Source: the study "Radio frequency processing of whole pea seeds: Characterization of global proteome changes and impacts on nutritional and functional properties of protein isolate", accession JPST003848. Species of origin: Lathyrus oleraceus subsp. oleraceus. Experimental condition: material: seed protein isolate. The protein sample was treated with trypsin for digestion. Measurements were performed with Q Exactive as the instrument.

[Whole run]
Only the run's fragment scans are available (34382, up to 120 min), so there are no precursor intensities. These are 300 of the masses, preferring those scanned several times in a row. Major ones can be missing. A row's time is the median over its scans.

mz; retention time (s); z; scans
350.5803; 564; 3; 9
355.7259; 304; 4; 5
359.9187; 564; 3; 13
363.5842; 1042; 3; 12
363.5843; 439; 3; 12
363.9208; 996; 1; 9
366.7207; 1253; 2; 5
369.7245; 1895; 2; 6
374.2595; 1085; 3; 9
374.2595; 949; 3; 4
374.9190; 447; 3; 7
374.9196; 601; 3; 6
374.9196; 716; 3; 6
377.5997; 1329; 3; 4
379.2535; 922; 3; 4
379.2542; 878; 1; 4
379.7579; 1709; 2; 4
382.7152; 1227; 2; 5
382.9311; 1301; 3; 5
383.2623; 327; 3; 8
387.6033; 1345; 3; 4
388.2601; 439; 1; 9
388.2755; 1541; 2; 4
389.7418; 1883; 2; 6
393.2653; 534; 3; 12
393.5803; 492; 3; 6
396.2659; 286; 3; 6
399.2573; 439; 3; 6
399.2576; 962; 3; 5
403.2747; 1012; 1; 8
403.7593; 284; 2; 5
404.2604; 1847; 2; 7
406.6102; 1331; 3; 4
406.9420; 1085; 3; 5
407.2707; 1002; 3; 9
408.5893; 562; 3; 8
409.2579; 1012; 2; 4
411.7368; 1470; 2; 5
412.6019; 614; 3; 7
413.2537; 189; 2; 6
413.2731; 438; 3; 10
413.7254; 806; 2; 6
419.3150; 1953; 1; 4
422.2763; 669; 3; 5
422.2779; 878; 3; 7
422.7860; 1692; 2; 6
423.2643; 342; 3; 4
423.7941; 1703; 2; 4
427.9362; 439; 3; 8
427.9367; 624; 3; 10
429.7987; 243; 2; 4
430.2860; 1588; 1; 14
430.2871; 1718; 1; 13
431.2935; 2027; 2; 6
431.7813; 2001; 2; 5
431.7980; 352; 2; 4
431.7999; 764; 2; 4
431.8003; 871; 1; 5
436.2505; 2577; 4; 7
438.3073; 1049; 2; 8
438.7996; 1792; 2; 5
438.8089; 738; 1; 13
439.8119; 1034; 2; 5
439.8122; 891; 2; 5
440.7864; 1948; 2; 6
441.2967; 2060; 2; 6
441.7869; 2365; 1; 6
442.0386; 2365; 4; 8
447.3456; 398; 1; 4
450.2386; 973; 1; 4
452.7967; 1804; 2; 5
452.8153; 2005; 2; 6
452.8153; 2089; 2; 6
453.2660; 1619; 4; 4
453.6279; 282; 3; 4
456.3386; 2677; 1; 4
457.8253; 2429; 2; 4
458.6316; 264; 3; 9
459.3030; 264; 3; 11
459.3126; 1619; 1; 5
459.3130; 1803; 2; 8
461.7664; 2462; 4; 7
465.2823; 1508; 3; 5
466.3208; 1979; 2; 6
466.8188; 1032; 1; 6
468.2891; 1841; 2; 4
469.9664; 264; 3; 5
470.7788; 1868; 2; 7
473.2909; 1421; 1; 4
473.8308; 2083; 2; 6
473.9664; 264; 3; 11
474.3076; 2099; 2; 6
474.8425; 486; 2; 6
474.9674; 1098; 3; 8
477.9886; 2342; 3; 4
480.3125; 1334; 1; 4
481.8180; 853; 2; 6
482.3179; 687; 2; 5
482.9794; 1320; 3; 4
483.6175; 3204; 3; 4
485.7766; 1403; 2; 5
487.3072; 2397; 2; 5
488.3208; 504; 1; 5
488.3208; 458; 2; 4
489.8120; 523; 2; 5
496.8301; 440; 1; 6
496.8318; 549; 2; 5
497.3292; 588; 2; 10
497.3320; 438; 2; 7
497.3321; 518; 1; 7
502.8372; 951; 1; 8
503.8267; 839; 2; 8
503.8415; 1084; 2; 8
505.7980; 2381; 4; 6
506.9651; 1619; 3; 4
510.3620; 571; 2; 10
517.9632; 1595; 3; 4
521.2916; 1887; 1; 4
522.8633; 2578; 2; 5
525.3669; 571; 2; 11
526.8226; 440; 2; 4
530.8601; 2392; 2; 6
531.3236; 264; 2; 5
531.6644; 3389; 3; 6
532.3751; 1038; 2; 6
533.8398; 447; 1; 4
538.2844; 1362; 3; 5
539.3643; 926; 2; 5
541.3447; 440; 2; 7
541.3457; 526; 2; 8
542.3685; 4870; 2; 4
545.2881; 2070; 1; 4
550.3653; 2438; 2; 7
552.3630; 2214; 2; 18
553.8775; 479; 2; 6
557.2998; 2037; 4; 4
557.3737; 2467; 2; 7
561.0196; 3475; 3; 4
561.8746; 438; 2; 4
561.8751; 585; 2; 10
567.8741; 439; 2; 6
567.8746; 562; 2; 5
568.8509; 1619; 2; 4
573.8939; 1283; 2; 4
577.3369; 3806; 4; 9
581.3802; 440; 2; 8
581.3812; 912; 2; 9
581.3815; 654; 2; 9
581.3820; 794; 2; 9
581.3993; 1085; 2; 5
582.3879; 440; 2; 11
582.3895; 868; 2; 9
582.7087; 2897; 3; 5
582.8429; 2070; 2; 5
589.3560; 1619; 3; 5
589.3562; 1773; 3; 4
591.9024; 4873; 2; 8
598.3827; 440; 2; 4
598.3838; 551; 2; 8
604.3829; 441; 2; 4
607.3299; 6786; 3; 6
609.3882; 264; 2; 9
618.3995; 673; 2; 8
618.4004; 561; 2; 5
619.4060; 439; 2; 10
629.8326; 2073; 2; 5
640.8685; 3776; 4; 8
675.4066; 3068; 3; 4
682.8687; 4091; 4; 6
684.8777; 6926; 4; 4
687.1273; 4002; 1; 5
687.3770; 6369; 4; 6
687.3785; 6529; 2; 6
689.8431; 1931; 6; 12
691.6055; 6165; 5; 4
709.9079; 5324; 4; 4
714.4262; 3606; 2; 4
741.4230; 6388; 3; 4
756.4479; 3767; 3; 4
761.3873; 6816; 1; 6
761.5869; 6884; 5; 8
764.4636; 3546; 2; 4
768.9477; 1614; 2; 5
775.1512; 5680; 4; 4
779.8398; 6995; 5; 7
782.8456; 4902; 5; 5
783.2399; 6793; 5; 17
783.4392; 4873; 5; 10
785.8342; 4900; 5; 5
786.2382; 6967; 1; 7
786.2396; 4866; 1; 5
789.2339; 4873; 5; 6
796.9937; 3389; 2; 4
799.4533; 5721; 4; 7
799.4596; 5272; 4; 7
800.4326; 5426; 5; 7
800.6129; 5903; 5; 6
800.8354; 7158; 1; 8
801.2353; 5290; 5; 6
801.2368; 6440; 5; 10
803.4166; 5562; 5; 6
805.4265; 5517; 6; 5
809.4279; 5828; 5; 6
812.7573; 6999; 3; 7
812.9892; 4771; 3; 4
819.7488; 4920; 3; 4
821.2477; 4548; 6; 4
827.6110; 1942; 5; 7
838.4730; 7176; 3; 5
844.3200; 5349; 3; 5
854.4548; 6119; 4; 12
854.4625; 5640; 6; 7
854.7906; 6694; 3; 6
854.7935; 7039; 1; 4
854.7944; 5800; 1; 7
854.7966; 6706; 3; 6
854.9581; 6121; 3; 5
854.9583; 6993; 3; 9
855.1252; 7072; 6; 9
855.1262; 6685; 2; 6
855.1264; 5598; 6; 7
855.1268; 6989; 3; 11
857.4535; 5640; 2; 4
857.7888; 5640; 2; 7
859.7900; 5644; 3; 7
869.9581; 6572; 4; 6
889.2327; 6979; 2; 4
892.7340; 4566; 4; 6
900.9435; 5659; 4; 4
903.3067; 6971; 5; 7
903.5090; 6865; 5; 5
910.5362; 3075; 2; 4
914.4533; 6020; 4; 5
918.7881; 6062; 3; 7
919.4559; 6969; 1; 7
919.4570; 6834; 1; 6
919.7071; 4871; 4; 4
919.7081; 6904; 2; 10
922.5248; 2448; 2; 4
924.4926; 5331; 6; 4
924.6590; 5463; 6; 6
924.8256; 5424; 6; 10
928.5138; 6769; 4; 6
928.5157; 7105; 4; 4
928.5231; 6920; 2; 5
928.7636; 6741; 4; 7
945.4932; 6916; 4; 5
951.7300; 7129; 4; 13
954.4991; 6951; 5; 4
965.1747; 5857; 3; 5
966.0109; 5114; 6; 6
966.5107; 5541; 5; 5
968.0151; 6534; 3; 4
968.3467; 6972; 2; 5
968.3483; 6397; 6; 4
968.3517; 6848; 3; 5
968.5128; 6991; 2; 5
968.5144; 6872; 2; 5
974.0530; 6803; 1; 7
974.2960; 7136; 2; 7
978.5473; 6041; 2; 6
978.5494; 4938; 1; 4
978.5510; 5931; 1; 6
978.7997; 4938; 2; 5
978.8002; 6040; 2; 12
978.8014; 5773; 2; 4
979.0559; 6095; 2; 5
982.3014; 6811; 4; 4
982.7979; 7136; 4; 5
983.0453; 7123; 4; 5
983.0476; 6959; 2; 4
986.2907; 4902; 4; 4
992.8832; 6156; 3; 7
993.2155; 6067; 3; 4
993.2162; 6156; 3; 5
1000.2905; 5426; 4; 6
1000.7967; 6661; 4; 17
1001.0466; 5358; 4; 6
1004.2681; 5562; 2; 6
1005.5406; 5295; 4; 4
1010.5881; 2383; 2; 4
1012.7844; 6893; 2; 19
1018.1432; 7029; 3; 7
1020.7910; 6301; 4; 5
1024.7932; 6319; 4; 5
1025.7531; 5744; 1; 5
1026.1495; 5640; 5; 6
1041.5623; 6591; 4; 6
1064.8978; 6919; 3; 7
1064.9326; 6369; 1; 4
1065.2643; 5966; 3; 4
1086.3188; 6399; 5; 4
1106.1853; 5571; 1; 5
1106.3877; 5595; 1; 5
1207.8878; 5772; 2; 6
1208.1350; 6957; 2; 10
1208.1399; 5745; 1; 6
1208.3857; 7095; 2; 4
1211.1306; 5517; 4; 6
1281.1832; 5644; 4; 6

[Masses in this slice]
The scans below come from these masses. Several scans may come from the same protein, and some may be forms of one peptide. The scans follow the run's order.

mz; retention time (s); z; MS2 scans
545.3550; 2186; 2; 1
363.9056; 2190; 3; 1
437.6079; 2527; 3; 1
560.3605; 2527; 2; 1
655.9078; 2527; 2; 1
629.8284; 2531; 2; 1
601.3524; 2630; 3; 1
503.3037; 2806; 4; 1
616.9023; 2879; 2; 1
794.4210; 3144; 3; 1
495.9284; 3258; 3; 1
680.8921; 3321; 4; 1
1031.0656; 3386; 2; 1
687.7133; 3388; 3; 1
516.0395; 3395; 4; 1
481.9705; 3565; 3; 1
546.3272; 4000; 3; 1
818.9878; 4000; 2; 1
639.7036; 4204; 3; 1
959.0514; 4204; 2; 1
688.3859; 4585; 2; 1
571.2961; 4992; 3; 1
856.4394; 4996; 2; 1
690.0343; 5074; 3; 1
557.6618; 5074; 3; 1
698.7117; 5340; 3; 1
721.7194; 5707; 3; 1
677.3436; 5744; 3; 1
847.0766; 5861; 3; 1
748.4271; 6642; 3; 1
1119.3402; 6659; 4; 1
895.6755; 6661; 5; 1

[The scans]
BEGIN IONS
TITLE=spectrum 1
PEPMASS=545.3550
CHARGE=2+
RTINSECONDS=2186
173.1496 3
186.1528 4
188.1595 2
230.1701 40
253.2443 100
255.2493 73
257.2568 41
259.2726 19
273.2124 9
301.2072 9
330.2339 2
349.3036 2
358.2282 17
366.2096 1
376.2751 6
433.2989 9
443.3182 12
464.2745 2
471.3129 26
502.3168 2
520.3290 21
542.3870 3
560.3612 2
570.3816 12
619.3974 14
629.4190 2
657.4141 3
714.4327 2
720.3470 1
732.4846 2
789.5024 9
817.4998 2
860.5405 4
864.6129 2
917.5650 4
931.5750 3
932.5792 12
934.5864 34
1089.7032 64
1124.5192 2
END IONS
Annotation: {"y1 +K[TMT6plex]": 376.2751, "y2 +G": 433.2989, "y3 +S": 520.3290, "y4 +V": 619.3974, "y5 +L": 732.4846, "y6 +G": 789.5024, "b1 +[TMT6plex]-A": 301.2072, "b2 +G": 358.2282, "b3 +L": 471.3129, "b4 +V": 570.3816, "b5 +S": 657.4141, "b6 +G": 714.4327, "y3-H2O": 502.3168, "a1": 273.2124, "a2": 330.2339, "a3": 443.3182, "a4": 542.3870, "a5": 629.4190, "precursor": 1089.7032, "cleaved tag": 230.1701}
Ranking:
#1 [TMT6plex]-AGLVSGK[TMT6plex] | 0.99

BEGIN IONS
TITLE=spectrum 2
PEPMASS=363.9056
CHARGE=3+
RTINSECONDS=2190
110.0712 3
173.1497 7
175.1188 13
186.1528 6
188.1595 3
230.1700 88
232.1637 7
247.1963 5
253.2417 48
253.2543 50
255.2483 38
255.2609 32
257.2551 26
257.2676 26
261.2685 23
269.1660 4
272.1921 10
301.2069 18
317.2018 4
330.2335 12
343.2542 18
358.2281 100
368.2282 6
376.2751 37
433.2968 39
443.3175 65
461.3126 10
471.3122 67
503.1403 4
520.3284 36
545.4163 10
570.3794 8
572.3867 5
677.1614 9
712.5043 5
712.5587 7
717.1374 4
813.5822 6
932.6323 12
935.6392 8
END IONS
The same neutral mass as scan 1, at another charge and at about the same time. Recurring here: scan 1's b1, b2, b3, b4, y1, y2 and y3.
Annotation: {"y1 +K[TMT6plex]": 376.2751, "y2 +G": 433.2968, "y3 +S": 520.3284, "b1 +[TMT6plex]-A": 301.2069, "b2 +G": 358.2281, "b3 +L": 471.3122, "b4 +V": 570.3794, "a2": 330.2335, "a3": 443.3175, "cleaved tag": 230.1700}
Ranking:
#1 [TMT6plex]-AGLVSGK[TMT6plex] | 0.99

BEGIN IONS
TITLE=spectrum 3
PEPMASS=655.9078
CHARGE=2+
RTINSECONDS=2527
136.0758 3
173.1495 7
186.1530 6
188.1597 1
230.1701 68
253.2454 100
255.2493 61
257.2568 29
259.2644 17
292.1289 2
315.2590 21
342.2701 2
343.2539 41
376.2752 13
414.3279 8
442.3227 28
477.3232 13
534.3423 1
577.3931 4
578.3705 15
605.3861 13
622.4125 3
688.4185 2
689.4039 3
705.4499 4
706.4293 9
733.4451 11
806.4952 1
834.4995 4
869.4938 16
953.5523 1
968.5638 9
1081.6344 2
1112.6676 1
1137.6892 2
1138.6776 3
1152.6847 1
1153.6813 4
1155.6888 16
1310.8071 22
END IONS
Annotation: {"y1 +K[TMT6plex]": 376.2752, "y2 +T": 477.3232, "y3 +T": 578.3705, "y4 +Q": 706.4293, "y5 +Y": 869.4938, "y6 +V": 968.5638, "b1 +[TMT6plex]-L": 343.2539, "b2 +V": 442.3227, "b3 +Y": 605.3861, "b4 +Q": 733.4451, "b5 +T": 834.4995, "y4-H2O": 688.4185, "y4-NH3": 689.4039, "a1": 315.2590, "a2": 414.3279, "a3": 577.3931, "a4": 705.4499, "a5": 806.4952, "precursor": 1310.8071, "imm(Y)": 136.0758, "cleaved tag": 230.1701}
Ranking:
#1 [TMT6plex]-LVYQTTK[TMT6plex] | 0.99

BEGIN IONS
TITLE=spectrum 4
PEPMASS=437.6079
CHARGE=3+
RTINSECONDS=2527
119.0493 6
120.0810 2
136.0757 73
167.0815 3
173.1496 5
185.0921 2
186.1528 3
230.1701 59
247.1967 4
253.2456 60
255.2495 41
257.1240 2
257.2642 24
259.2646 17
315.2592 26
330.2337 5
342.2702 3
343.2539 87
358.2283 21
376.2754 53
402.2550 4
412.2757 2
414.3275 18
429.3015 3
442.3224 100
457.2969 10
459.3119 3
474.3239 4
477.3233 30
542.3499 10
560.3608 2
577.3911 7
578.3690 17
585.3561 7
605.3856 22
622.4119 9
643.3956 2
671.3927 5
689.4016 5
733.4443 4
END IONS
Same neutral mass as scan 3, in a different charge state and at about the same time. Recurring here: that scan's b1, b2, b3, b4, y1, y2 and y3.
Annotation: {"y1 +K[TMT6plex]": 376.2754, "y2 +T": 477.3233, "y3 +T": 578.3690, "b1 +[TMT6plex]-L": 343.2539, "b2 +V": 442.3224, "b3 +Y": 605.3856, "b4 +Q": 733.4443, "y2-H2O": 459.3119, "y3-H2O": 560.3608, "y4-NH3": 689.4016, "a1": 315.2592, "a2": 414.3275, "a3": 577.3911, "imm(Y)": 136.0757, "cleaved tag": 230.1701}
Ranking:
#1 [TMT6plex]-LVYQTTK[TMT6plex] | 0.99

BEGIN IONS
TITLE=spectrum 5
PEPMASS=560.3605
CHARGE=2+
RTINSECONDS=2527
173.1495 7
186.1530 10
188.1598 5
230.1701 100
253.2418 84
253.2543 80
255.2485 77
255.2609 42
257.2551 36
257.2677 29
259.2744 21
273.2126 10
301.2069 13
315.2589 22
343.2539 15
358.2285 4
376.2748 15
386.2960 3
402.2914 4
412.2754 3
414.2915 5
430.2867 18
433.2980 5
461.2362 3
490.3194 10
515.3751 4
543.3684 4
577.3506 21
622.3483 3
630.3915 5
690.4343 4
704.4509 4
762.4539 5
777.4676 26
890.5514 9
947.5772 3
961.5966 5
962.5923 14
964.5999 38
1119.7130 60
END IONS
Annotation: {"y1 +K[TMT6plex]": 376.2748, "y2 +G": 433.2980, "y3 +G": 490.3194, "y4 +S": 577.3506, "y5 +L": 690.4343, "y6 +S": 777.4676, "b1 +[TMT6plex]-I": 343.2539, "b2 +S": 430.2867, "b3 +L": 543.3684, "b2-H2O": 412.2754, "a1": 315.2589, "a2": 402.2914, "a3": 515.3751, "precursor": 1119.7130, "cleaved tag": 230.1701}
Ranking:
#1 [TMT6plex]-ISLSGGK[TMT6plex] | 0.99

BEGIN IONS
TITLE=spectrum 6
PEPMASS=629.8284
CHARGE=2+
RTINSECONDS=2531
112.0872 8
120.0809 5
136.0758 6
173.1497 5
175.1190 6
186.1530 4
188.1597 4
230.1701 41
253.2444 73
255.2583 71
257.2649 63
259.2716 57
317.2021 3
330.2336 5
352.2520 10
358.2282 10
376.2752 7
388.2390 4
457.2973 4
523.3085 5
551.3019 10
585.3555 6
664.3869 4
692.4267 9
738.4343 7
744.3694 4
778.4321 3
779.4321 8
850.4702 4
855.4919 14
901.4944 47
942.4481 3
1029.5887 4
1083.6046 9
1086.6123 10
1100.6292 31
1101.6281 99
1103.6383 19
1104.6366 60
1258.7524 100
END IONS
Annotation: {"y1 +R": 175.1190, "y8": 942.4481, "b1 +[TMT6plex]-S": 317.2021, "imm(R-NH3)": 112.0872, "imm(F)": 120.0809, "imm(Y)": 136.0758, "cleaved tag": 230.1701}
Ranking:
#1 [TMT6plex]-SPMAGTFYR | 0.90

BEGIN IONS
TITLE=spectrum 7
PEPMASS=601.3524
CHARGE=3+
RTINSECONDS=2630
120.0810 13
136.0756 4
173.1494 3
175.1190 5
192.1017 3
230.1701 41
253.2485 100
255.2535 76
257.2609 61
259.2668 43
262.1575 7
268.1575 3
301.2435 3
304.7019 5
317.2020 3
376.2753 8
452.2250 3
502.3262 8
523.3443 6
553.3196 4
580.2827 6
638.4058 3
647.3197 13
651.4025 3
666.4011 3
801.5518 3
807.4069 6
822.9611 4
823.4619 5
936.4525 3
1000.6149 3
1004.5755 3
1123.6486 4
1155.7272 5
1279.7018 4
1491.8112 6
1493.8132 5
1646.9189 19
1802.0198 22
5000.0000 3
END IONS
Annotation: {"y1 +K[TMT6plex]": 376.2753, "y2 +F": 523.3443, "y3 +Q": 651.4025, "y5 +K[TMT6plex]F": 1155.7272, "b5": 647.3197, "b6 +K[TMT6plex]": 1004.5755, "b8 +FQ": 1279.7018, "imm(F)": 120.0810, "cleaved tag": 230.1701}
Ranking:
#1 [TMT6plex]-GTSGDK[TMT6plex]FQFK[TMT6plex] | 0.90

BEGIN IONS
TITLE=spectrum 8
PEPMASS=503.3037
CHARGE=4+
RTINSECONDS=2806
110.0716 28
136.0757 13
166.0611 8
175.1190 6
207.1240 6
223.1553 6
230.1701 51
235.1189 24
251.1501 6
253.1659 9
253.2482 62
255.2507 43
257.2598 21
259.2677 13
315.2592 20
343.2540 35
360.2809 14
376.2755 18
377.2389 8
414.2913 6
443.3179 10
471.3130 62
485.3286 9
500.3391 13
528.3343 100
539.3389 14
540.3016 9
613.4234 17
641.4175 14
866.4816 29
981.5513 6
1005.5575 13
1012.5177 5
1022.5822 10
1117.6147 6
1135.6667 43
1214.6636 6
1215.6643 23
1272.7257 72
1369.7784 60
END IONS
Annotation: {"y1 +K[TMT6plex]": 376.2755, "y2 +Y": 539.3389, "y5 +PTE": 866.4816, "y6 +R": 1022.5822, "y7 +L": 1135.6667, "y8 +H": 1272.7257, "y9 +P": 1369.7784, "b1 +[TMT6plex]-I": 343.2540, "b2 +Q": 471.3130, "b3 +G": 528.3343, "b4 +I": 641.4175, "y6-NH3": 1005.5575, "a1": 315.2592, "a2": 443.3179, "a3": 500.3391, "a4": 613.4234, "internal PH-CO": 207.1240, "internal HL-CO": 223.1553, "internal PH": 235.1189, "internal HL": 251.1501, "imm(H)": 110.0716, "imm(Y)": 136.0757, "cleaved tag": 230.1701}
Ranking:
#1 [TMT6plex]-IQGIPHLRPTEYK[TMT6plex] | 0.99

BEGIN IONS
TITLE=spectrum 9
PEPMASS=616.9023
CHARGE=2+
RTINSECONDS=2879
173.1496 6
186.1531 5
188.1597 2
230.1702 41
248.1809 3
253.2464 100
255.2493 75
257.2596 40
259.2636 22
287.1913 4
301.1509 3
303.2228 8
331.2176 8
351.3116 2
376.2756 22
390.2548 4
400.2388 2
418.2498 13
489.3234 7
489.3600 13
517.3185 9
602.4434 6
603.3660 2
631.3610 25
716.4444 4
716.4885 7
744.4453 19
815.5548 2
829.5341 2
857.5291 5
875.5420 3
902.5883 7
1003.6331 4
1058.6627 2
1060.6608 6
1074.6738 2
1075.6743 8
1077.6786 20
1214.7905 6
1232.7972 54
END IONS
Annotation: {"y1 +K[TMT6plex]": 376.2756, "y2 +L": 489.3600, "y3 +L": 602.4434, "y4 +N": 716.4885, "y5 +V": 815.5548, "y6 +S": 902.5883, "b1 +[TMT6plex]-T": 331.2176, "b2 +S": 418.2498, "b3 +V": 517.3185, "b4 +N": 631.3610, "b5 +L": 744.4453, "b6 +L": 857.5291, "b2-H2O": 400.2388, "a1": 303.2228, "a2": 390.2548, "a3": 489.3234, "a4": 603.3660, "a6": 829.5341, "precursor": 1232.7972, "internal SVN": 301.1509, "cleaved tag": 230.1702}
Ranking:
#1 [TMT6plex]-TSVNLLK[TMT6plex] | 0.99

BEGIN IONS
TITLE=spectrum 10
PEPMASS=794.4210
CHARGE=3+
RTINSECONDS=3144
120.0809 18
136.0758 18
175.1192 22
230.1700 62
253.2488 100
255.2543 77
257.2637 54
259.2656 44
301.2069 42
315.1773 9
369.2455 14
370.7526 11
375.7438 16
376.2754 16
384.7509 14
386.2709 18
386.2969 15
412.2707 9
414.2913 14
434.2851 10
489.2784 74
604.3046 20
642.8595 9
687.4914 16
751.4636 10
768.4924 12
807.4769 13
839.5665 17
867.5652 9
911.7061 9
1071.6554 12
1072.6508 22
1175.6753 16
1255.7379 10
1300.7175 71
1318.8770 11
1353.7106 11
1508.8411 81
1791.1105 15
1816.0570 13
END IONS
Annotation: {"y1 +R": 175.1192, "y5": 489.2784, "y6 +D": 604.3046, "b1 +[TMT6plex]-R": 386.2709, "b5": 768.4924, "b5++": 384.7509, "b6 +V": 867.5652, "b6++": 434.2851, "b8 +FG": 1071.6554, "b10 +ND": 1300.7175, "b5-NH3": 751.4636, "b5-H2O++": 375.7438, "a6": 839.5665, "imm(F)": 120.0809, "imm(Y)": 136.0758, "cleaved tag": 230.1700}
Ranking:
#1 [TMT6plex]-RPALTVFGNDYNTVDGTGVR | 0.90

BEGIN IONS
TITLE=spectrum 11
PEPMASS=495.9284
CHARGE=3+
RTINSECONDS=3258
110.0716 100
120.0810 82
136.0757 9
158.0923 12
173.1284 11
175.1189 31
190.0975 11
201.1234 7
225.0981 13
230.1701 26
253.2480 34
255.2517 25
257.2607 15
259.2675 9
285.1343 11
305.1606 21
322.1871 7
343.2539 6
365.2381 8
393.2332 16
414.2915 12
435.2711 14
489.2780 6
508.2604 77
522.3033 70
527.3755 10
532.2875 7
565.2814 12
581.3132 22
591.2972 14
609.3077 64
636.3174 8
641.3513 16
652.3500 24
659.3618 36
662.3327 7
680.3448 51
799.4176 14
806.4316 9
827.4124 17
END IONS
Annotation: {"y1 +R": 175.1189, "y2 +F": 322.1871, "y3 +L": 435.2711, "y4 +S": 522.3033, "y5 +H": 659.3618, "y6 +F": 806.4316, "b1 +[TMT6plex]-Y": 393.2332, "b2 +D": 508.2604, "b3 +T": 609.3077, "b4 +A": 680.3448, "b5 +F": 827.4124, "y1-NH3": 158.0923, "y2-NH3": 305.1606, "y5-H2O": 641.3513, "b3-H2O": 591.2972, "b4-H2O": 662.3327, "a1": 365.2381, "a3": 581.3132, "a4": 652.3500, "a5": 799.4176, "internal SL-CO": 173.1284, "internal SL": 201.1234, "internal HS": 225.0981, "internal FH": 285.1343, "imm(H)": 110.0716, "imm(F)": 120.0810, "imm(Y)": 136.0757, "cleaved tag": 230.1701}
Ranking:
#1 [TMT6plex]-YDTAFHSLFR | 0.99

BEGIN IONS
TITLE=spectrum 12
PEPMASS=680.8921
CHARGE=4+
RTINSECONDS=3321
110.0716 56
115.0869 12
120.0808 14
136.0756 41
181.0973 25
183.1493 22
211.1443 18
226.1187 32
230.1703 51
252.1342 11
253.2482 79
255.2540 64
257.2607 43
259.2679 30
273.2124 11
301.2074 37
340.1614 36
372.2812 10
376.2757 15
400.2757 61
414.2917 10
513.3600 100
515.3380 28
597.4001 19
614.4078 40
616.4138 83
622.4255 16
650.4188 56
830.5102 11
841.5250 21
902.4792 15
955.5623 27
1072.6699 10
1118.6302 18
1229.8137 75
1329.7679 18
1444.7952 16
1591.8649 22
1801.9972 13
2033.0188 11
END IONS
Annotation: {"y7": 1072.6699, "y9 +QE": 1329.7679, "y10 +D": 1444.7952, "y11 +F": 1591.8649, "y13 +PL": 1801.9972, "b1 +[TMT6plex]-A": 301.2074, "b2 +V": 400.2757, "b3 +L": 513.3600, "b4 +H": 650.4188, "b6-H2O": 830.5102, "a1": 273.2124, "a2": 372.2812, "a4": 622.4255, "imm(H)": 110.0716, "imm(F)": 120.0808, "cleaved tag": 230.1703}
Ranking:
#1 [TMT6plex]-AVLHPTAPLFDQETQTLK[TMT6plex]PR | 0.90

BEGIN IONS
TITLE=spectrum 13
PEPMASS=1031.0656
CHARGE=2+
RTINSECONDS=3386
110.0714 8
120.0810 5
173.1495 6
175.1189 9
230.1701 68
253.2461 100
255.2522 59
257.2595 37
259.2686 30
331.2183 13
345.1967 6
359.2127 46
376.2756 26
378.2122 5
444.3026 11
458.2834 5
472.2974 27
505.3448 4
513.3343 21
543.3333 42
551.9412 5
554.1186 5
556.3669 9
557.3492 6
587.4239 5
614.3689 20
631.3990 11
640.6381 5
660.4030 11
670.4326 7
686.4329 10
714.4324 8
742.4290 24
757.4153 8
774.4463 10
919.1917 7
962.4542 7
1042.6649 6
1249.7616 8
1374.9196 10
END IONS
Annotation: {"y1 +K[TMT6plex]": 376.2756, "y2 +H": 513.3343, "y3 +F": 660.4030, "y4 +N": 774.4463, "b1 +[TMT6plex]-E": 359.2127, "b2 +L": 472.2974, "b3 +A": 543.3333, "b4 +A": 614.3689, "b5 +Q": 742.4290, "y4-NH3": 757.4153, "a1": 331.2183, "a2": 444.3026, "a5": 714.4324, "imm(H)": 110.0714, "imm(F)": 120.0810, "cleaved tag": 230.1701}
Ranking:
#1 [TMT6plex]-ELAAQFGNNLNFHK[TMT6plex] | 0.99

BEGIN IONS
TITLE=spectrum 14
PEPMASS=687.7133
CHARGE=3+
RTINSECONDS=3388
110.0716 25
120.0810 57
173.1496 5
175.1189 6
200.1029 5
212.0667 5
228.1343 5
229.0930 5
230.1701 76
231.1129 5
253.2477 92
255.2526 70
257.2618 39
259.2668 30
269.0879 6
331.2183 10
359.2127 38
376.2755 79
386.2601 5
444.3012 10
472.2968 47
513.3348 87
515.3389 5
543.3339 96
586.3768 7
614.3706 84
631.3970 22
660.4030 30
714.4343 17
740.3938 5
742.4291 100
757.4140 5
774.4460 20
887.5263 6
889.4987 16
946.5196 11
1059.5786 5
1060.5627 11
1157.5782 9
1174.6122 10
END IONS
The same neutral mass as scan 13, at another charge and at about the same time. The peaks in common include scan 13's b2, b3, b4, b5, y1, y2, y3 and y4.
Annotation: {"y1 +K[TMT6plex]": 376.2755, "y2 +H": 513.3348, "y3 +F": 660.4030, "y4 +N": 774.4460, "y5 +L": 887.5263, "b1 +[TMT6plex]-E": 359.2127, "b2 +L": 472.2968, "b3 +A": 543.3339, "b4 +A": 614.3706, "b5 +Q": 742.4291, "b6 +F": 889.4987, "b7 +G": 946.5196, "b8 +N": 1060.5627, "b9 +N": 1174.6122, "y4-NH3": 757.4140, "b9-NH3": 1157.5782, "a1": 331.2183, "a2": 444.3012, "a3": 515.3389, "a4": 586.3768, "a5": 714.4343, "internal AQ": 200.1029, "internal NL": 228.1343, "internal NN": 229.0930, "imm(H)": 110.0716, "imm(F)": 120.0810, "cleaved tag": 230.1701}
Ranking:
#1 [TMT6plex]-ELAAQFGNNLNFHK[TMT6plex] | 0.99

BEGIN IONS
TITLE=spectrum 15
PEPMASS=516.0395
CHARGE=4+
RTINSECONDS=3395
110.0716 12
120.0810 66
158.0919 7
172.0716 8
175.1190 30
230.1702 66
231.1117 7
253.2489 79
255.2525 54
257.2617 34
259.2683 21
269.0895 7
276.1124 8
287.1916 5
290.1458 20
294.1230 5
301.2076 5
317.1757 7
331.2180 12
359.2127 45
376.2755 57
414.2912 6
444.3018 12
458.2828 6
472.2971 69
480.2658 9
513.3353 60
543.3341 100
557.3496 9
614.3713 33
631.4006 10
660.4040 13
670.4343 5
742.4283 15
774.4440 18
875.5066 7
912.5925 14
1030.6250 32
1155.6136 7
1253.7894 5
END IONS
The same neutral mass as scan 14, in a different charge state and at about the same time. The peaks in common include that scan's b2, b3, b4, b5, y1, y2, y3 and y4.
Annotation: {"y1 +K[TMT6plex]": 376.2755, "y2 +H": 513.3353, "y3 +F": 660.4040, "y4 +N": 774.4440, "b1 +[TMT6plex]-E": 359.2127, "b2 +L": 472.2971, "b3 +A": 543.3341, "b4 +A": 614.3713, "b5 +Q": 742.4283, "y8-NH3": 1155.6136, "a1": 331.2180, "a2": 444.3018, "internal GN": 172.0716, "imm(H)": 110.0716, "imm(F)": 120.0810, "cleaved tag": 230.1702}
Ranking:
#1 [TMT6plex]-ELAAQFGNNLNFHK[TMT6plex] | 0.99

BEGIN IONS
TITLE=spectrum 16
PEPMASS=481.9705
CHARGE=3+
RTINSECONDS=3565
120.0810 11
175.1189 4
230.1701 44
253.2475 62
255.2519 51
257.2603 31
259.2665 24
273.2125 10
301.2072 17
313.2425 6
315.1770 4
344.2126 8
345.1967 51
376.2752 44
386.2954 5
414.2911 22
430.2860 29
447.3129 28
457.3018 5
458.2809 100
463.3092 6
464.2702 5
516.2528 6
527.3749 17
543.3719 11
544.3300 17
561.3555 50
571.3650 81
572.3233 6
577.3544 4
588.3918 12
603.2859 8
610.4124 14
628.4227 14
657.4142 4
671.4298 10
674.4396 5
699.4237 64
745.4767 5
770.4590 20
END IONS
Annotation: {"y1 +K[TMT6plex]": 376.2752, "y2 +A": 447.3129, "y3 +N": 561.3555, "y4 +L": 674.4396, "y5 +A": 745.4767, "b1 +[TMT6plex]-D": 345.1967, "b2 +I": 458.2809, "b3 +I": 571.3650, "b4 +Q": 699.4237, "b5 +A": 770.4590, "y3-NH3": 544.3300, "y4-NH3": 657.4142, "a2": 430.2860, "a3": 543.3719, "a4": 671.4298, "cleaved tag": 230.1701}
Ranking:
#1 [TMT6plex]-DIIQALNAK[TMT6plex] | 0.99

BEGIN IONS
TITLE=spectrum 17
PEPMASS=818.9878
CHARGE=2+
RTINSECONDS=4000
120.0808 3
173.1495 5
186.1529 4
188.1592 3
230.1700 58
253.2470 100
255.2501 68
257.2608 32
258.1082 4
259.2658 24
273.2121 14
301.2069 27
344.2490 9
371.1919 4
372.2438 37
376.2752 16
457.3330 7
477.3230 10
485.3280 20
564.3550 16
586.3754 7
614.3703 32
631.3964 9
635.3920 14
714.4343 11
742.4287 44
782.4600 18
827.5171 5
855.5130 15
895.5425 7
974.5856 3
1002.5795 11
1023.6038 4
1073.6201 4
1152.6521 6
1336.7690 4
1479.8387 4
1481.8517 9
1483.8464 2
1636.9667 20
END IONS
Annotation: {"y1 +K[TMT6plex]": 376.2752, "y2 +T": 477.3230, "y3 +S": 564.3550, "y4 +A": 635.3920, "y5 +F": 782.4600, "y6 +I": 895.5425, "y7 +Q": 1023.6038, "y8 +E": 1152.6521, "y10 +AL": 1336.7690, "b1 +[TMT6plex]-A": 301.2069, "b2 +A": 372.2438, "b3 +L": 485.3280, "b4 +E": 614.3703, "b5 +Q": 742.4287, "b6 +I": 855.5130, "b7 +F": 1002.5795, "b8 +A": 1073.6201, "a1": 273.2121, "a2": 344.2490, "a3": 457.3330, "a4": 586.3754, "a5": 714.4343, "a6": 827.5171, "a7": 974.5856, "precursor": 1636.9667, "internal EQ": 258.1082, "internal LEQ": 371.1919, "imm(F)": 120.0808, "cleaved tag": 230.1700}
Ranking:
#1 [TMT6plex]-AALEQIFASTK[TMT6plex] | 0.99

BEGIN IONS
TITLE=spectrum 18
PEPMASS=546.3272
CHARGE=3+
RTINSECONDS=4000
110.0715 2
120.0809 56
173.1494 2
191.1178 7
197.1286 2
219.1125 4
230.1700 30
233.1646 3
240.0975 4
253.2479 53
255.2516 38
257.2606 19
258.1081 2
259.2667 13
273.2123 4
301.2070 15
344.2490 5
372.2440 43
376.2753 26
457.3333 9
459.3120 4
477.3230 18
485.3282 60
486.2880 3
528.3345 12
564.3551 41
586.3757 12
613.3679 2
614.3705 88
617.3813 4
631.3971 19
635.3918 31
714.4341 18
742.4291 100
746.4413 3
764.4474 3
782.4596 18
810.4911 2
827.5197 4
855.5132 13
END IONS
Same neutral mass as scan 17, at another charge and at about the same time. Recurring here: that scan's b4, b5, b6, y1, y2, y3, y4 and y5.
Annotation: {"y1 +K[TMT6plex]": 376.2753, "y2 +T": 477.3230, "y3 +S": 564.3551, "y4 +A": 635.3918, "y5 +F": 782.4596, "b1 +[TMT6plex]-A": 301.2070, "b2 +A": 372.2440, "b3 +L": 485.3282, "b4 +E": 614.3705, "b5 +Q": 742.4291, "b6 +I": 855.5132, "y2-H2O": 459.3120, "y4-H2O": 617.3813, "y5-H2O": 764.4474, "a1": 273.2123, "a2": 344.2490, "a3": 457.3333, "a4": 586.3757, "a5": 714.4341, "a6": 827.5197, "internal FA-CO": 191.1178, "internal FA": 219.1125, "internal EQ-H2O": 240.0975, "internal EQ": 258.1081, "imm(F)": 120.0809, "cleaved tag": 230.1700}
Ranking:
#1 [TMT6plex]-AALEQIFASTK[TMT6plex] | 0.99

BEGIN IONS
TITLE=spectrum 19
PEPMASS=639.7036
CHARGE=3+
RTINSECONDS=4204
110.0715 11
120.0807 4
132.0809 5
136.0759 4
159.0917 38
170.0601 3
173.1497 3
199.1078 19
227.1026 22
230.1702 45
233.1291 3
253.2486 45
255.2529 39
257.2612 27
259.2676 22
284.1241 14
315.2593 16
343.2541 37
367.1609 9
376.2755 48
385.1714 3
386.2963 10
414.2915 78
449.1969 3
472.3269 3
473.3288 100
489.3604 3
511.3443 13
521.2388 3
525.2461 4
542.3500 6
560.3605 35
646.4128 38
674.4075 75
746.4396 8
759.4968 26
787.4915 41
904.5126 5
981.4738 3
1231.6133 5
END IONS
Annotation: {"y1 +K[TMT6plex]": 376.2755, "y2 +P": 473.3288, "y3 +S": 560.3605, "y4 +W": 746.4396, "y6 +GT": 904.5126, "b1 +[TMT6plex]-L": 343.2541, "b2 +A": 414.2915, "b3 +P": 511.3443, "b4 +Y": 674.4075, "b5 +L": 787.4915, "y3-H2O": 542.3500, "a1": 315.2593, "a2": 386.2963, "a4": 646.4128, "a5": 759.4968, "internal PE-CO": 199.1078, "internal PE": 227.1026, "internal PEG": 284.1241, "internal PEGT": 385.1714, "imm(Y)": 136.0759, "imm(W)": 159.0917, "cleaved tag": 230.1702}
Ranking:
#1 [TMT6plex]-LAPYLPEGTWSPK[TMT6plex] | 0.99

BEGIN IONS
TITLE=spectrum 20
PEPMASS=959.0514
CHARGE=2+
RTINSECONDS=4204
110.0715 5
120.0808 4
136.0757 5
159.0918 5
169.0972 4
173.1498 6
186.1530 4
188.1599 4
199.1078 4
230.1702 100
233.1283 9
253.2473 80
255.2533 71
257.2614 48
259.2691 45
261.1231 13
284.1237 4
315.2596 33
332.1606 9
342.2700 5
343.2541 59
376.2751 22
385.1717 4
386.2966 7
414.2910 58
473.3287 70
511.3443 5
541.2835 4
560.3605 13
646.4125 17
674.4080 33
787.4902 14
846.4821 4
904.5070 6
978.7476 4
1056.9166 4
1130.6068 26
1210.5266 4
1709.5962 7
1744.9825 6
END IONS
The same neutral mass as scan 19, at another charge and at about the same time. Recurring here: scan 19's b2, b3, b4, b5, y1, y2, y3 and y6.
Annotation: {"y1 +K[TMT6plex]": 376.2751, "y2 +P": 473.3287, "y3 +S": 560.3605, "y6 +GTW": 904.5070, "y8 +PE": 1130.6068, "b1 +[TMT6plex]-L": 343.2541, "b2 +A": 414.2910, "b3 +P": 511.3443, "b4 +Y": 674.4080, "b5 +L": 787.4902, "a1": 315.2596, "a2": 386.2966, "a4": 646.4125, "internal AP": 169.0972, "internal PY-CO": 233.1283, "internal PY": 261.1231, "internal PEG": 284.1237, "internal APY": 332.1606, "internal PEGT": 385.1717, "imm(Y)": 136.0757, "imm(W)": 159.0918, "cleaved tag": 230.1702}
Ranking:
#1 [TMT6plex]-LAPYLPEGTWSPK[TMT6plex] | 0.99

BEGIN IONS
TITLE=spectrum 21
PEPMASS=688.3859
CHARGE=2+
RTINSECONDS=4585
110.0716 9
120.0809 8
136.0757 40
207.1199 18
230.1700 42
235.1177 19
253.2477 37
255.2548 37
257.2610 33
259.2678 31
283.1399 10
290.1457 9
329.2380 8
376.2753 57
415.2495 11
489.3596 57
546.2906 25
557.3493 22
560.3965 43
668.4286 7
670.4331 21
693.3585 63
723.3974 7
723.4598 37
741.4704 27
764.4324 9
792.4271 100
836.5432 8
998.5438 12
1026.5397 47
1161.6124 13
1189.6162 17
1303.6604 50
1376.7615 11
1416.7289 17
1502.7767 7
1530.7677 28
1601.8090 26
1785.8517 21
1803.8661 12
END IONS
Annotation: {"y2 +DR": 290.1457, "b1 +[TMT6plex]-V": 329.2380, "b4-H2O": 668.4286, "cleaved tag": 230.1700}
Ranking:
#1 [TMT6plex]-VLMLVWDDR | 0.55
#2 [TMT6plex]-M[Oxidation]EFFSLK[TMT6plex] | 0.05
#3 something else | 0.40
More than one sequence is compatible with the scan.

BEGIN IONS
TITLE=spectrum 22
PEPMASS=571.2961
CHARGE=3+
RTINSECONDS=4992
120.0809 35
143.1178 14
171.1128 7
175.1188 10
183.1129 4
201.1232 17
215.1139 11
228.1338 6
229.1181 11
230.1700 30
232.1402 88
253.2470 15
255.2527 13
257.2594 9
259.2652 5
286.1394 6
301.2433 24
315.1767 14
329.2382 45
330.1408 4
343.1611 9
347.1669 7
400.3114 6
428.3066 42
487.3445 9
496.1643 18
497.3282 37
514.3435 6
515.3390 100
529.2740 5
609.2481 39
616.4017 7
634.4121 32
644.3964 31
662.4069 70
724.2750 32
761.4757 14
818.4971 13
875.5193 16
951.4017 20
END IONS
Annotation: {"y1 +R": 175.1188, "y2 +G": 232.1402, "y3 +D": 347.1669, "y4 +C[+45.9877]": 496.1643, "y5 +L": 609.2481, "y6 +D": 724.2750, "y9 +GGL": 951.4017, "b1 +[+229.1629]-V": 329.2382, "b2 +V": 428.3066, "b3 +S": 515.3390, "b4 +F": 662.4069, "b5 +V": 761.4757, "b6 +G": 818.4971, "b7 +G": 875.5193, "y2-NH3": 215.1139, "y3-NH3": 330.1408, "b3-H2O": 497.3282, "b4-H2O": 644.3964, "a1": 301.2433, "a2": 400.3114, "a3": 487.3445, "a4": 634.4121, "internal GL-CO": 143.1178, "internal GL": 171.1128, "internal LD-CO": 201.1232, "internal GGL": 228.1338, "internal LD": 229.1181, "internal GLD": 286.1394, "internal GGLD": 343.1611, "imm(F)": 120.0809, "cleaved tag": 230.1700}
Ranking:
#1 [+229.1629]-VVSFVGGLDLC[+45.9877]DGR | 0.90

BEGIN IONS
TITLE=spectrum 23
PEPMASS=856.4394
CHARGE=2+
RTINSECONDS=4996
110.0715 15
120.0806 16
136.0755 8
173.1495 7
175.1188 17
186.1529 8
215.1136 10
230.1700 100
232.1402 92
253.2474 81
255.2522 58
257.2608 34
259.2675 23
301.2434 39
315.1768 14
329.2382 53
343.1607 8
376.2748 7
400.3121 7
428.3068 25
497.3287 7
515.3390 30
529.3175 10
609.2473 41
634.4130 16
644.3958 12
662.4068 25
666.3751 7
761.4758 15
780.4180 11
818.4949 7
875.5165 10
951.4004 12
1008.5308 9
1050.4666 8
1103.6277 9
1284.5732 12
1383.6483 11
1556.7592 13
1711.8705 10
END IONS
The same neutral mass as scan 22, in a different charge state and at about the same time. The peaks in common include that scan's b4, b5, b6, b7, y1, y2, y5 and y9.
Annotation: {"y1 +R": 175.1188, "y2 +G": 232.1402, "y5 +LC[+45.9877]D": 609.2473, "y9": 951.4004, "y10 +V": 1050.4666, "y12 +SF": 1284.5732, "y13 +V": 1383.6483, "b1 +[+229.1629]-V": 329.2382, "b2 +V": 428.3068, "b3 +S": 515.3390, "b4 +F": 662.4068, "b5 +V": 761.4758, "b6 +G": 818.4949, "b7 +G": 875.5165, "b9 +LD": 1103.6277, "y2-NH3": 215.1136, "b3-H2O": 497.3287, "b4-H2O": 644.3958, "a1": 301.2434, "a2": 400.3121, "a4": 634.4130, "precursor": 1711.8705, "internal GGLD": 343.1607, "imm(F)": 120.0806, "cleaved tag": 230.1700}
Ranking:
#1 [+229.1629]-VVSFVGGLDLC[+45.9877]DGR | 0.90

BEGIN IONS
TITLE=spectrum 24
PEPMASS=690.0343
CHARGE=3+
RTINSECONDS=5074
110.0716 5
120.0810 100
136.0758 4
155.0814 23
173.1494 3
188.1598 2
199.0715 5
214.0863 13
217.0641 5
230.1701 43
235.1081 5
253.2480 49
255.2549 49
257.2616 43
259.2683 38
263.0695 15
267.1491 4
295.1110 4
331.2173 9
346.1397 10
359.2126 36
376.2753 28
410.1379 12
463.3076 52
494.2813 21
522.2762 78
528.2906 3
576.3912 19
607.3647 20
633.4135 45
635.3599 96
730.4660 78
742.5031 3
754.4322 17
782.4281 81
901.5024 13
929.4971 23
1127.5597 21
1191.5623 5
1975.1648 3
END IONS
Annotation: {"y1 +K[TMT6plex]": 376.2753, "y2 +S": 463.3076, "y3 +L": 576.3912, "y4 +G": 633.4135, "y5 +P": 730.4660, "b1 +[TMT6plex]-E": 359.2126, "b2 +Y": 522.2762, "b3 +I": 635.3599, "b4 +F": 782.4281, "b5 +F": 929.4971, "b7 +M[Oxidation]D": 1191.5623, "b7-CH4SO": 1127.5597, "a1": 331.2173, "a2": 494.2813, "a3": 607.3647, "a4": 754.4322, "a5": 901.5024, "internal PG": 155.0814, "internal M[Oxidation]D": 263.0695, "internal FM[Oxidation]": 295.1110, "internal FM[Oxidation]D": 410.1379, "imm(F)": 120.0810, "imm(Y)": 136.0758, "cleaved tag": 230.1701}
Ranking:
#1 [TMT6plex]-EYIFFM[Oxidation]DFPGLSK[TMT6plex] | 0.99

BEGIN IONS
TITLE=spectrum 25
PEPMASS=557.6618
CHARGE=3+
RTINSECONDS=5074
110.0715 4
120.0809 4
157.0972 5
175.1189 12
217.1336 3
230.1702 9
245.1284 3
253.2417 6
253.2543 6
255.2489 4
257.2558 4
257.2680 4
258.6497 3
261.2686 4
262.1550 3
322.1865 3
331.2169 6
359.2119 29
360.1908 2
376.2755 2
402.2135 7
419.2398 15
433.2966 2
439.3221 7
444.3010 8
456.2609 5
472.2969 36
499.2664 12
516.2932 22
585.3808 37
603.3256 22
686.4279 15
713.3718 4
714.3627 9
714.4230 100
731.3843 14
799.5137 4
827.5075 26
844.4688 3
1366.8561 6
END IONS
Annotation: {"y1 +R": 175.1189, "y2 +F": 322.1865, "y3 +P": 419.2398, "y4 +P": 516.2932, "y4++": 258.6497, "y5 +S": 603.3256, "y6 +Q": 731.3843, "y7 +L": 844.4688, "b1 +[TMT6plex]-E": 359.2119, "b2 +I": 472.2969, "b3 +L": 585.3808, "b4 +E": 714.4230, "b5 +L": 827.5075, "y3-NH3": 402.2135, "y4-NH3": 499.2664, "y6-H2O": 713.3718, "y6-NH3": 714.3627, "a1": 331.2169, "a2": 444.3010, "a4": 686.4279, "a5": 799.5137, "internal PF-CO": 217.1336, "internal PF": 245.1284, "imm(F)": 120.0809, "cleaved tag": 230.1702}
Ranking:
#1 [TMT6plex]-EILELLQSPPFR | 0.99

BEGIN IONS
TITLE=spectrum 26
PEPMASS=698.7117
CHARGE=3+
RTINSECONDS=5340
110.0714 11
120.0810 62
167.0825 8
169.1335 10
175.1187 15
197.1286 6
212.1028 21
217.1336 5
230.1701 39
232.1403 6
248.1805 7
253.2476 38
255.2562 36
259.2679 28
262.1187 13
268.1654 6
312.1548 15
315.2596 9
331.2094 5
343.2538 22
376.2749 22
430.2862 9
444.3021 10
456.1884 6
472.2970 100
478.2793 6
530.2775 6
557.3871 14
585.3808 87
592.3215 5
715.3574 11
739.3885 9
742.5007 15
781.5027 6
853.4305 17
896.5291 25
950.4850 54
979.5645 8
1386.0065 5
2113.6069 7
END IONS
Annotation: {"y1 +R": 175.1187, "y2 +G": 232.1403, "y3 +V": 331.2094, "y4 +F": 478.2793, "y5 +N": 592.3215, "y6 +F": 739.3885, "y7 +N": 853.4305, "y8 +P": 950.4850, "b1 +[TMT6plex]-L": 343.2538, "b2 +E": 472.2970, "b3 +I": 585.3808, "b5 +PV": 781.5027, "b6 +D": 896.5291, "b7-H2O": 979.5645, "a1": 315.2596, "a2": 444.3021, "a3": 557.3871, "internal PV-CO": 169.1335, "internal PV": 197.1286, "internal PN": 212.1028, "internal NF": 262.1187, "internal PVD": 312.1548, "imm(F)": 120.0810, "cleaved tag": 230.1701}
Ranking:
#1 [TMT6plex]-LEIPVDTFPNFNFVGR | 0.99

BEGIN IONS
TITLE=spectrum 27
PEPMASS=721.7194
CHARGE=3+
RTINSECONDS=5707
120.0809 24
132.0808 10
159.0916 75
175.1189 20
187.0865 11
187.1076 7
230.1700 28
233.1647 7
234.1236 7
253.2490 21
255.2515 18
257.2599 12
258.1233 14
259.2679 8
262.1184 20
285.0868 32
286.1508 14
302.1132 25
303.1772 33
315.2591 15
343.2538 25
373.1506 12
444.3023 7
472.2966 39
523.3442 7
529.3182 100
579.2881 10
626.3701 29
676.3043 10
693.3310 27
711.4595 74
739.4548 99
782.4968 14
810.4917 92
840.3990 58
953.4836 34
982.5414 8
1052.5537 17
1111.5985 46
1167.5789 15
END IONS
Annotation: {"y1 +R": 175.1189, "y2 +Q": 303.1772, "y4 +FE": 579.2881, "y5 +N": 693.3310, "y6 +F": 840.3990, "y7 +L": 953.4836, "y8 +V": 1052.5537, "y9 +D": 1167.5789, "b1 +[TMT6plex]-L": 343.2538, "b2 +E": 472.2966, "b3 +G": 529.3182, "b4 +P": 626.3701, "b5 +I": 739.4548, "b6 +A": 810.4917, "b8 +WD": 1111.5985, "y2-NH3": 286.1508, "y5-NH3": 676.3043, "a1": 315.2591, "a2": 444.3023, "a5": 711.4595, "a6": 782.4968, "internal FN-CO": 234.1236, "internal AW": 258.1233, "internal FN": 262.1184, "internal WD": 302.1132, "internal AWD": 373.1506, "imm(F)": 120.0809, "imm(W)": 159.0916, "cleaved tag": 230.1700}
Ranking:
#1 [TMT6plex]-LEGPIAWDVLFNFEQR | 0.99

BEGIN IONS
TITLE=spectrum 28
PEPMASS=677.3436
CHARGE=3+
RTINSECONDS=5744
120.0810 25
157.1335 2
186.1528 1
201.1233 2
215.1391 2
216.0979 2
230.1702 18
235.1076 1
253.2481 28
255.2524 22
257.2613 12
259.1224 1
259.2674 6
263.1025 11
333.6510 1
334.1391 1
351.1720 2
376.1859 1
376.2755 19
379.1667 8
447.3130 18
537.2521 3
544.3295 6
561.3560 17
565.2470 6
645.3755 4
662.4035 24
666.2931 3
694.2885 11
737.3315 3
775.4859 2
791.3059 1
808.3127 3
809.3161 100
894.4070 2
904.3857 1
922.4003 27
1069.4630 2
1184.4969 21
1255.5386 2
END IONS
Annotation: {"y1 +K[+229.1629]": 376.2755, "y2 +A": 447.3130, "y3 +N": 561.3560, "y4 +T": 662.4035, "y5 +I": 775.4859, "b1 +[+229.1629]-C[+45.9877]": 379.1667, "b2 +W": 565.2470, "b3 +E": 694.2885, "b4 +D": 809.3161, "b5 +I": 922.4003, "b6 +F": 1069.4630, "b7 +D": 1184.4969, "b8 +A": 1255.5386, "y3-NH3": 544.3295, "y4-NH3": 645.3755, "b4-H2O": 791.3059, "b5-H2O": 904.3857, "a1": 351.1720, "a2": 537.2521, "a3": 666.2931, "a5": 894.4070, "internal IT": 215.1391, "internal TN": 216.0979, "internal FD-CO": 235.1076, "internal FD": 263.1025, "internal FDA": 334.1391, "internal DIF": 376.1859, "imm(F)": 120.0810, "cleaved tag": 230.1702}
Ranking:
#1 [+229.1629]-C[+45.9877]WEDIFDAITNAK[+229.1629] | 0.90

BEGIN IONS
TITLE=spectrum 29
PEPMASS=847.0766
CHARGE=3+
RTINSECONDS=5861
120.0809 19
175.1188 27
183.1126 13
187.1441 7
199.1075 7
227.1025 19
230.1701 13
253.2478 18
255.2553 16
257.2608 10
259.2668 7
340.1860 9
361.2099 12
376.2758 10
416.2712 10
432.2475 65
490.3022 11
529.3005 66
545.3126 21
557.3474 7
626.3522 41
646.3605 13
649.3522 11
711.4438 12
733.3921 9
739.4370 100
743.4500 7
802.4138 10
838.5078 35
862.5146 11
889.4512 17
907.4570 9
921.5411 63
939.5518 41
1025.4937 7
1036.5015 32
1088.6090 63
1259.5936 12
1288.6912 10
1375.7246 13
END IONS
Annotation: {"y1 +R": 175.1188, "y5": 649.3522, "y8 +FND": 1025.4937, "y10 +SF": 1259.5936, "b2 +[TMT6plex]-SV": 416.2712, "b3 +E": 545.3126, "b4 +T": 646.3605, "b5 +S": 733.3921, "b7 +SS": 907.4570, "b8 +E": 1036.5015, "b6-H2O": 802.4138, "b7-H2O": 889.4512, "imm(F)": 120.0809, "cleaved tag": 230.1701}
Ranking:
#1 [TMT6plex]-SVETSSSELMSFFNDMVLMR | 0.99
Looks chimeric with: [TMT6plex]-MAPPLVTLLSAEPEIQYVALR, 3+, precursor 847.49. Ions: b2 432.2475, b3 529.3005, b4 626.3522, b5 739.4370, b6 838.5078, y7 862.5146, b7 939.5518, y9 1088.6090, y11 1288.6912, y12 1375.7246

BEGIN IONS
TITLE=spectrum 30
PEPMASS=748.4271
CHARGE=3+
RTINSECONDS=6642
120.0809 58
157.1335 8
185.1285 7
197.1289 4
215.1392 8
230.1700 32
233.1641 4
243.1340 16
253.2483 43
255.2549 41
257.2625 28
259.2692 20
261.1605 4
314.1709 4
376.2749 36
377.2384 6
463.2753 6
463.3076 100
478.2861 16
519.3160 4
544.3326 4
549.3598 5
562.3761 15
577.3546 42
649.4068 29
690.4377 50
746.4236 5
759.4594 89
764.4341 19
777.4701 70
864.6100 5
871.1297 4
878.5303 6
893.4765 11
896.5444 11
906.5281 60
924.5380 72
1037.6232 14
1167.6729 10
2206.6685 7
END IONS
Annotation: {"y1 +K[TMT6plex]": 376.2749, "y2 +S": 463.3076, "y3 +V": 562.3761, "y4 +S": 649.4068, "y5 +D": 764.4341, "y6 +E": 893.4765, "b1 +[TMT6plex]-F": 377.2384, "b2 +T": 478.2861, "b3 +V": 577.3546, "b4 +L": 690.4377, "b5 +S": 777.4701, "b6 +F": 924.5380, "b7 +L": 1037.6232, "y5-H2O": 746.4236, "b5-H2O": 759.4594, "b6-H2O": 906.5281, "a3": 549.3598, "a6": 896.5444, "internal AL-CO": 157.1335, "internal AL": 185.1285, "internal LE-CO": 215.1392, "internal FL-CO": 233.1641, "internal LE": 243.1340, "internal FL": 261.1605, "internal LEA": 314.1709, "imm(F)": 120.0809, "cleaved tag": 230.1700}
Ranking:
#1 [TMT6plex]-FTVLSFLEALEDSVSK[TMT6plex] | 0.99

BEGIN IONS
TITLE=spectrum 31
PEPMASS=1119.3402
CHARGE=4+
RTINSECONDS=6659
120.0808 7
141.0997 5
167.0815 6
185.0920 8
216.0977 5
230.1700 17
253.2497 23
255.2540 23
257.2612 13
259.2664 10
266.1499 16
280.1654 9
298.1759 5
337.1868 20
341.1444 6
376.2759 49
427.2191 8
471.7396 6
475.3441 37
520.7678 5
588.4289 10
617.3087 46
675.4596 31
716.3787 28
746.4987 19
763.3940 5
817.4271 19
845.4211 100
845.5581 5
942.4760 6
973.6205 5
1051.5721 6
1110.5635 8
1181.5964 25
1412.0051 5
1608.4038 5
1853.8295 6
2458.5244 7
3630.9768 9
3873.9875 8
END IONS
Annotation: {"y1 +K[TMT6plex]": 376.2759, "y2 +V": 475.3441, "y3 +L": 588.4289, "y4 +S": 675.4596, "y5 +A": 746.4987, "y6 +V": 845.5581, "y7 +Q": 973.6205, "b4": 617.3087, "b5 +V": 716.3787, "b6 +E": 845.4211, "b7 +P": 942.4760, "b9 +PA": 1110.5635, "b10 +A": 1181.5964, "a6": 817.4271, "internal PS-H2O": 167.0815, "internal PS": 185.0920, "internal SQ": 216.0977, "internal PPA": 266.1499, "internal PSI-H2O": 280.1654, "internal PSI": 298.1759, "internal PPAA": 337.1868, "internal PSIE": 427.2191, "imm(F)": 120.0808, "cleaved tag": 230.1700}
Ranking:
#1 [TMT6plex]-ANSDVEPPAAPSIEPSSSVLENEESISQFFIQVASLVK[TMT6plex] | 0.90

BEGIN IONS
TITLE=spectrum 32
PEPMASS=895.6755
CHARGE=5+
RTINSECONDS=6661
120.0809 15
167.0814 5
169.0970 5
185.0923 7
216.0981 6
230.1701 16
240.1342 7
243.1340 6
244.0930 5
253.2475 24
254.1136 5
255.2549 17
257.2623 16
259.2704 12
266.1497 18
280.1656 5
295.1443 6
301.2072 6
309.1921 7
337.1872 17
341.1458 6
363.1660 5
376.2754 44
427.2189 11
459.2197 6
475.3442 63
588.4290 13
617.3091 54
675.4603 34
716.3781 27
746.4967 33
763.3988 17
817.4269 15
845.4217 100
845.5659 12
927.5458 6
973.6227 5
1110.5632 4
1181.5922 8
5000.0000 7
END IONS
The same neutral mass as scan 31, at another charge and at about the same time. The peaks in common include scan 31's b10, y1, y2, y3, y4, y5, y6 and y7.
Annotation: {"y1 +K[TMT6plex]": 376.2754, "y2 +V": 475.3442, "y3 +L": 588.4290, "y4 +S": 675.4603, "y5 +A": 746.4967, "y6 +V": 845.5659, "y7 +Q": 973.6227, "b1 +[TMT6plex]-A": 301.2072, "b4 +NSD": 617.3091, "b5 +V": 716.3781, "b6 +E": 845.4217, "b9 +PPA": 1110.5632, "b10 +A": 1181.5922, "a6": 817.4269, "internal PS-H2O": 167.0814, "internal PA": 169.0970, "internal PS": 185.0923, "internal SQ": 216.0981, "internal PAA": 240.1342, "internal IE": 243.1340, "internal EN": 244.0930, "internal PPA": 266.1497, "internal FF": 295.1443, "internal PPAA": 337.1872, "internal SQF": 363.1660, "internal PSIE": 427.2189, "imm(F)": 120.0809, "cleaved tag": 230.1701}
Ranking:
#1 [TMT6plex]-ANSDVEPPAAPSIEPSSSVLENEESISQFFIQVASLVK[TMT6plex] | 0.90

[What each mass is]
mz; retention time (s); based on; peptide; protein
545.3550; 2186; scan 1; [TMT6plex]-AGLVSGK[TMT6plex]; Phospholipase D (A0A9D5A072)
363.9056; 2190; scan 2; [TMT6plex]-AGLVSGK[TMT6plex]; Phospholipase D (A0A9D5A072)
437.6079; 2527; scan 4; [TMT6plex]-LVYQTTK[TMT6plex]; RPL34
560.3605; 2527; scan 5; [TMT6plex]-ISLSGGK[TMT6plex]; Phospholipase D (A0A9D5A072)
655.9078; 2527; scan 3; [TMT6plex]-LVYQTTK[TMT6plex]; RPL34
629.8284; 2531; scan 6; [TMT6plex]-SPMAGTFYR; Biotin carboxyl carrier protein of acetyl-CoA carboxylase (A0A9D5AZX0)
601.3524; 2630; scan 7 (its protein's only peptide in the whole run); [TMT6plex]-GTSGDK[TMT6plex]FQFK[TMT6plex]; GOLD domain-containing protein (A0A9D4WEX0) (rests on one peptide)
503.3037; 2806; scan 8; [TMT6plex]-IQGIPHLRPTEYK[TMT6plex]; RPL34
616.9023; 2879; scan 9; [TMT6plex]-TSVNLLK[TMT6plex]; Phospholipase D (A0A9D5A072)
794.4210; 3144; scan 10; [TMT6plex]-RPALTVFGNDYNTVDGTGVR; UDP-glucose 4-epimerase (A0A9D5BDK5)
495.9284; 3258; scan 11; [TMT6plex]-YDTAFHSLFR; Phospholipase D (A0A9D5A072)
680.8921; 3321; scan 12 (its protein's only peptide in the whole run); [TMT6plex]-AVLHPTAPLFDQETQTLK[TMT6plex]PR; Mitochondrial Rho GTPase (A0A9D5A853) (rests on one peptide)
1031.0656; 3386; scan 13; [TMT6plex]-ELAAQFGNNLNFHK[TMT6plex]; UDP-glucose 4-epimerase (A0A9D5BDK5)
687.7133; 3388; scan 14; [TMT6plex]-ELAAQFGNNLNFHK[TMT6plex]; UDP-glucose 4-epimerase (A0A9D5BDK5)
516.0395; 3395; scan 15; [TMT6plex]-ELAAQFGNNLNFHK[TMT6plex]; UDP-glucose 4-epimerase (A0A9D5BDK5)
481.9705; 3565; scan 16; [TMT6plex]-DIIQALNAK[TMT6plex]; a variant or close relative of Phospholipase D (A0A9D5A072)
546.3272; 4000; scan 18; [TMT6plex]-AALEQIFASTK[TMT6plex]; UDP-glucose 4-epimerase (A0A9D5BDK5)
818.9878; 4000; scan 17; [TMT6plex]-AALEQIFASTK[TMT6plex]; UDP-glucose 4-epimerase (A0A9D5BDK5)
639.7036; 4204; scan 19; [TMT6plex]-LAPYLPEGTWSPK[TMT6plex]; Regulatory particle non-ATPase (A0A9D4ZTU3)
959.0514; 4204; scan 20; [TMT6plex]-LAPYLPEGTWSPK[TMT6plex]; Regulatory particle non-ATPase (A0A9D4ZTU3)
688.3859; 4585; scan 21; [TMT6plex]-VLMLVWDDR (uncertain); Phospholipase D (A0A9D5A072), if the peptide is right
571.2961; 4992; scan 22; [+229.1629]-VVSFVGGLDLC[+45.9877]DGR; Phospholipase D (A0A9D5A072)
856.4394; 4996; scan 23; [+229.1629]-VVSFVGGLDLC[+45.9877]DGR; Phospholipase D (A0A9D5A072)
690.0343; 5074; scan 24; [TMT6plex]-EYIFFM[Oxidation]DFPGLSK[TMT6plex]; SHSP domain-containing protein (A0A9D4XL88)
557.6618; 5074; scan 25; [TMT6plex]-EILELLQSPPFR; Regulatory particle non-ATPase (A0A9D4ZTU3)
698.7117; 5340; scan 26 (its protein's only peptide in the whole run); [TMT6plex]-LEIPVDTFPNFNFVGR; K Homology domain-containing protein (A0A9D4XX25) (rests on one peptide)
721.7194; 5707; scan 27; [TMT6plex]-LEGPIAWDVLFNFEQR; Phospholipase D (A0A9D5A072)
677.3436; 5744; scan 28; [+229.1629]-C[+45.9877]WEDIFDAITNAK[+229.1629]; Phospholipase D (A0A9D5A072)
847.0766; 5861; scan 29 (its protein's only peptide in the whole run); [TMT6plex]-SVETSSSELMSFFNDMVLMR; Pyruvate dehydrogenase E1 component subunit alpha (A0A9D5AV12) (rests on one peptide)
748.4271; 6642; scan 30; [TMT6plex]-FTVLSFLEALEDSVSK[TMT6plex]; Regulatory particle non-ATPase (A0A9D4ZTU3)
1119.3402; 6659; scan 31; [TMT6plex]-ANSDVEPPAAPSIEPSSSVLENEESISQFFIQVASLVK[TMT6plex]; Biotin carboxyl carrier protein of acetyl-CoA carboxylase (A0A9D5AZX0)
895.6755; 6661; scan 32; [TMT6plex]-ANSDVEPPAAPSIEPSSSVLENEESISQFFIQVASLVK[TMT6plex]; Biotin carboxyl carrier protein of acetyl-CoA carboxylase (A0A9D5AZX0)

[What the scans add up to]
- Scans 1, 2, 5, 9, 11, 16, 22, 23, 27 and 28: 8 peptides of Phospholipase D (KIW84_077038, A0A9D5A072) or of its close relatives. Scan 21 may belong here too.
- Scans 3, 4 and 8: 2 peptides of Large ribosomal subunit protein eL34 (RPL34, P40590). These scans cover residues 30-36 and 51-63 of its 120 residues.
- Scans 6, 31 and 32: 2 peptides of Biotin carboxyl carrier protein of acetyl-CoA carboxylase (KIW84_033407, A0A9D5AZX0). These scans cover residues 79-116 and 200-208 of its 273 residues.
- Scans 10, 13, 14, 15, 17 and 18: 3 peptides of UDP-glucose 4-epimerase (KIW84_025439, A0A9D5BDK5). These scans cover residues 89-102, 109-119 and 257-276 of its 389 residues.
- Scans 19, 20, 25 and 30: 3 peptides of Regulatory particle non-ATPase (KIW84_070623, A0A9D4ZTU3). These scans cover residues 225-249 and 278-293 of its 316 residues.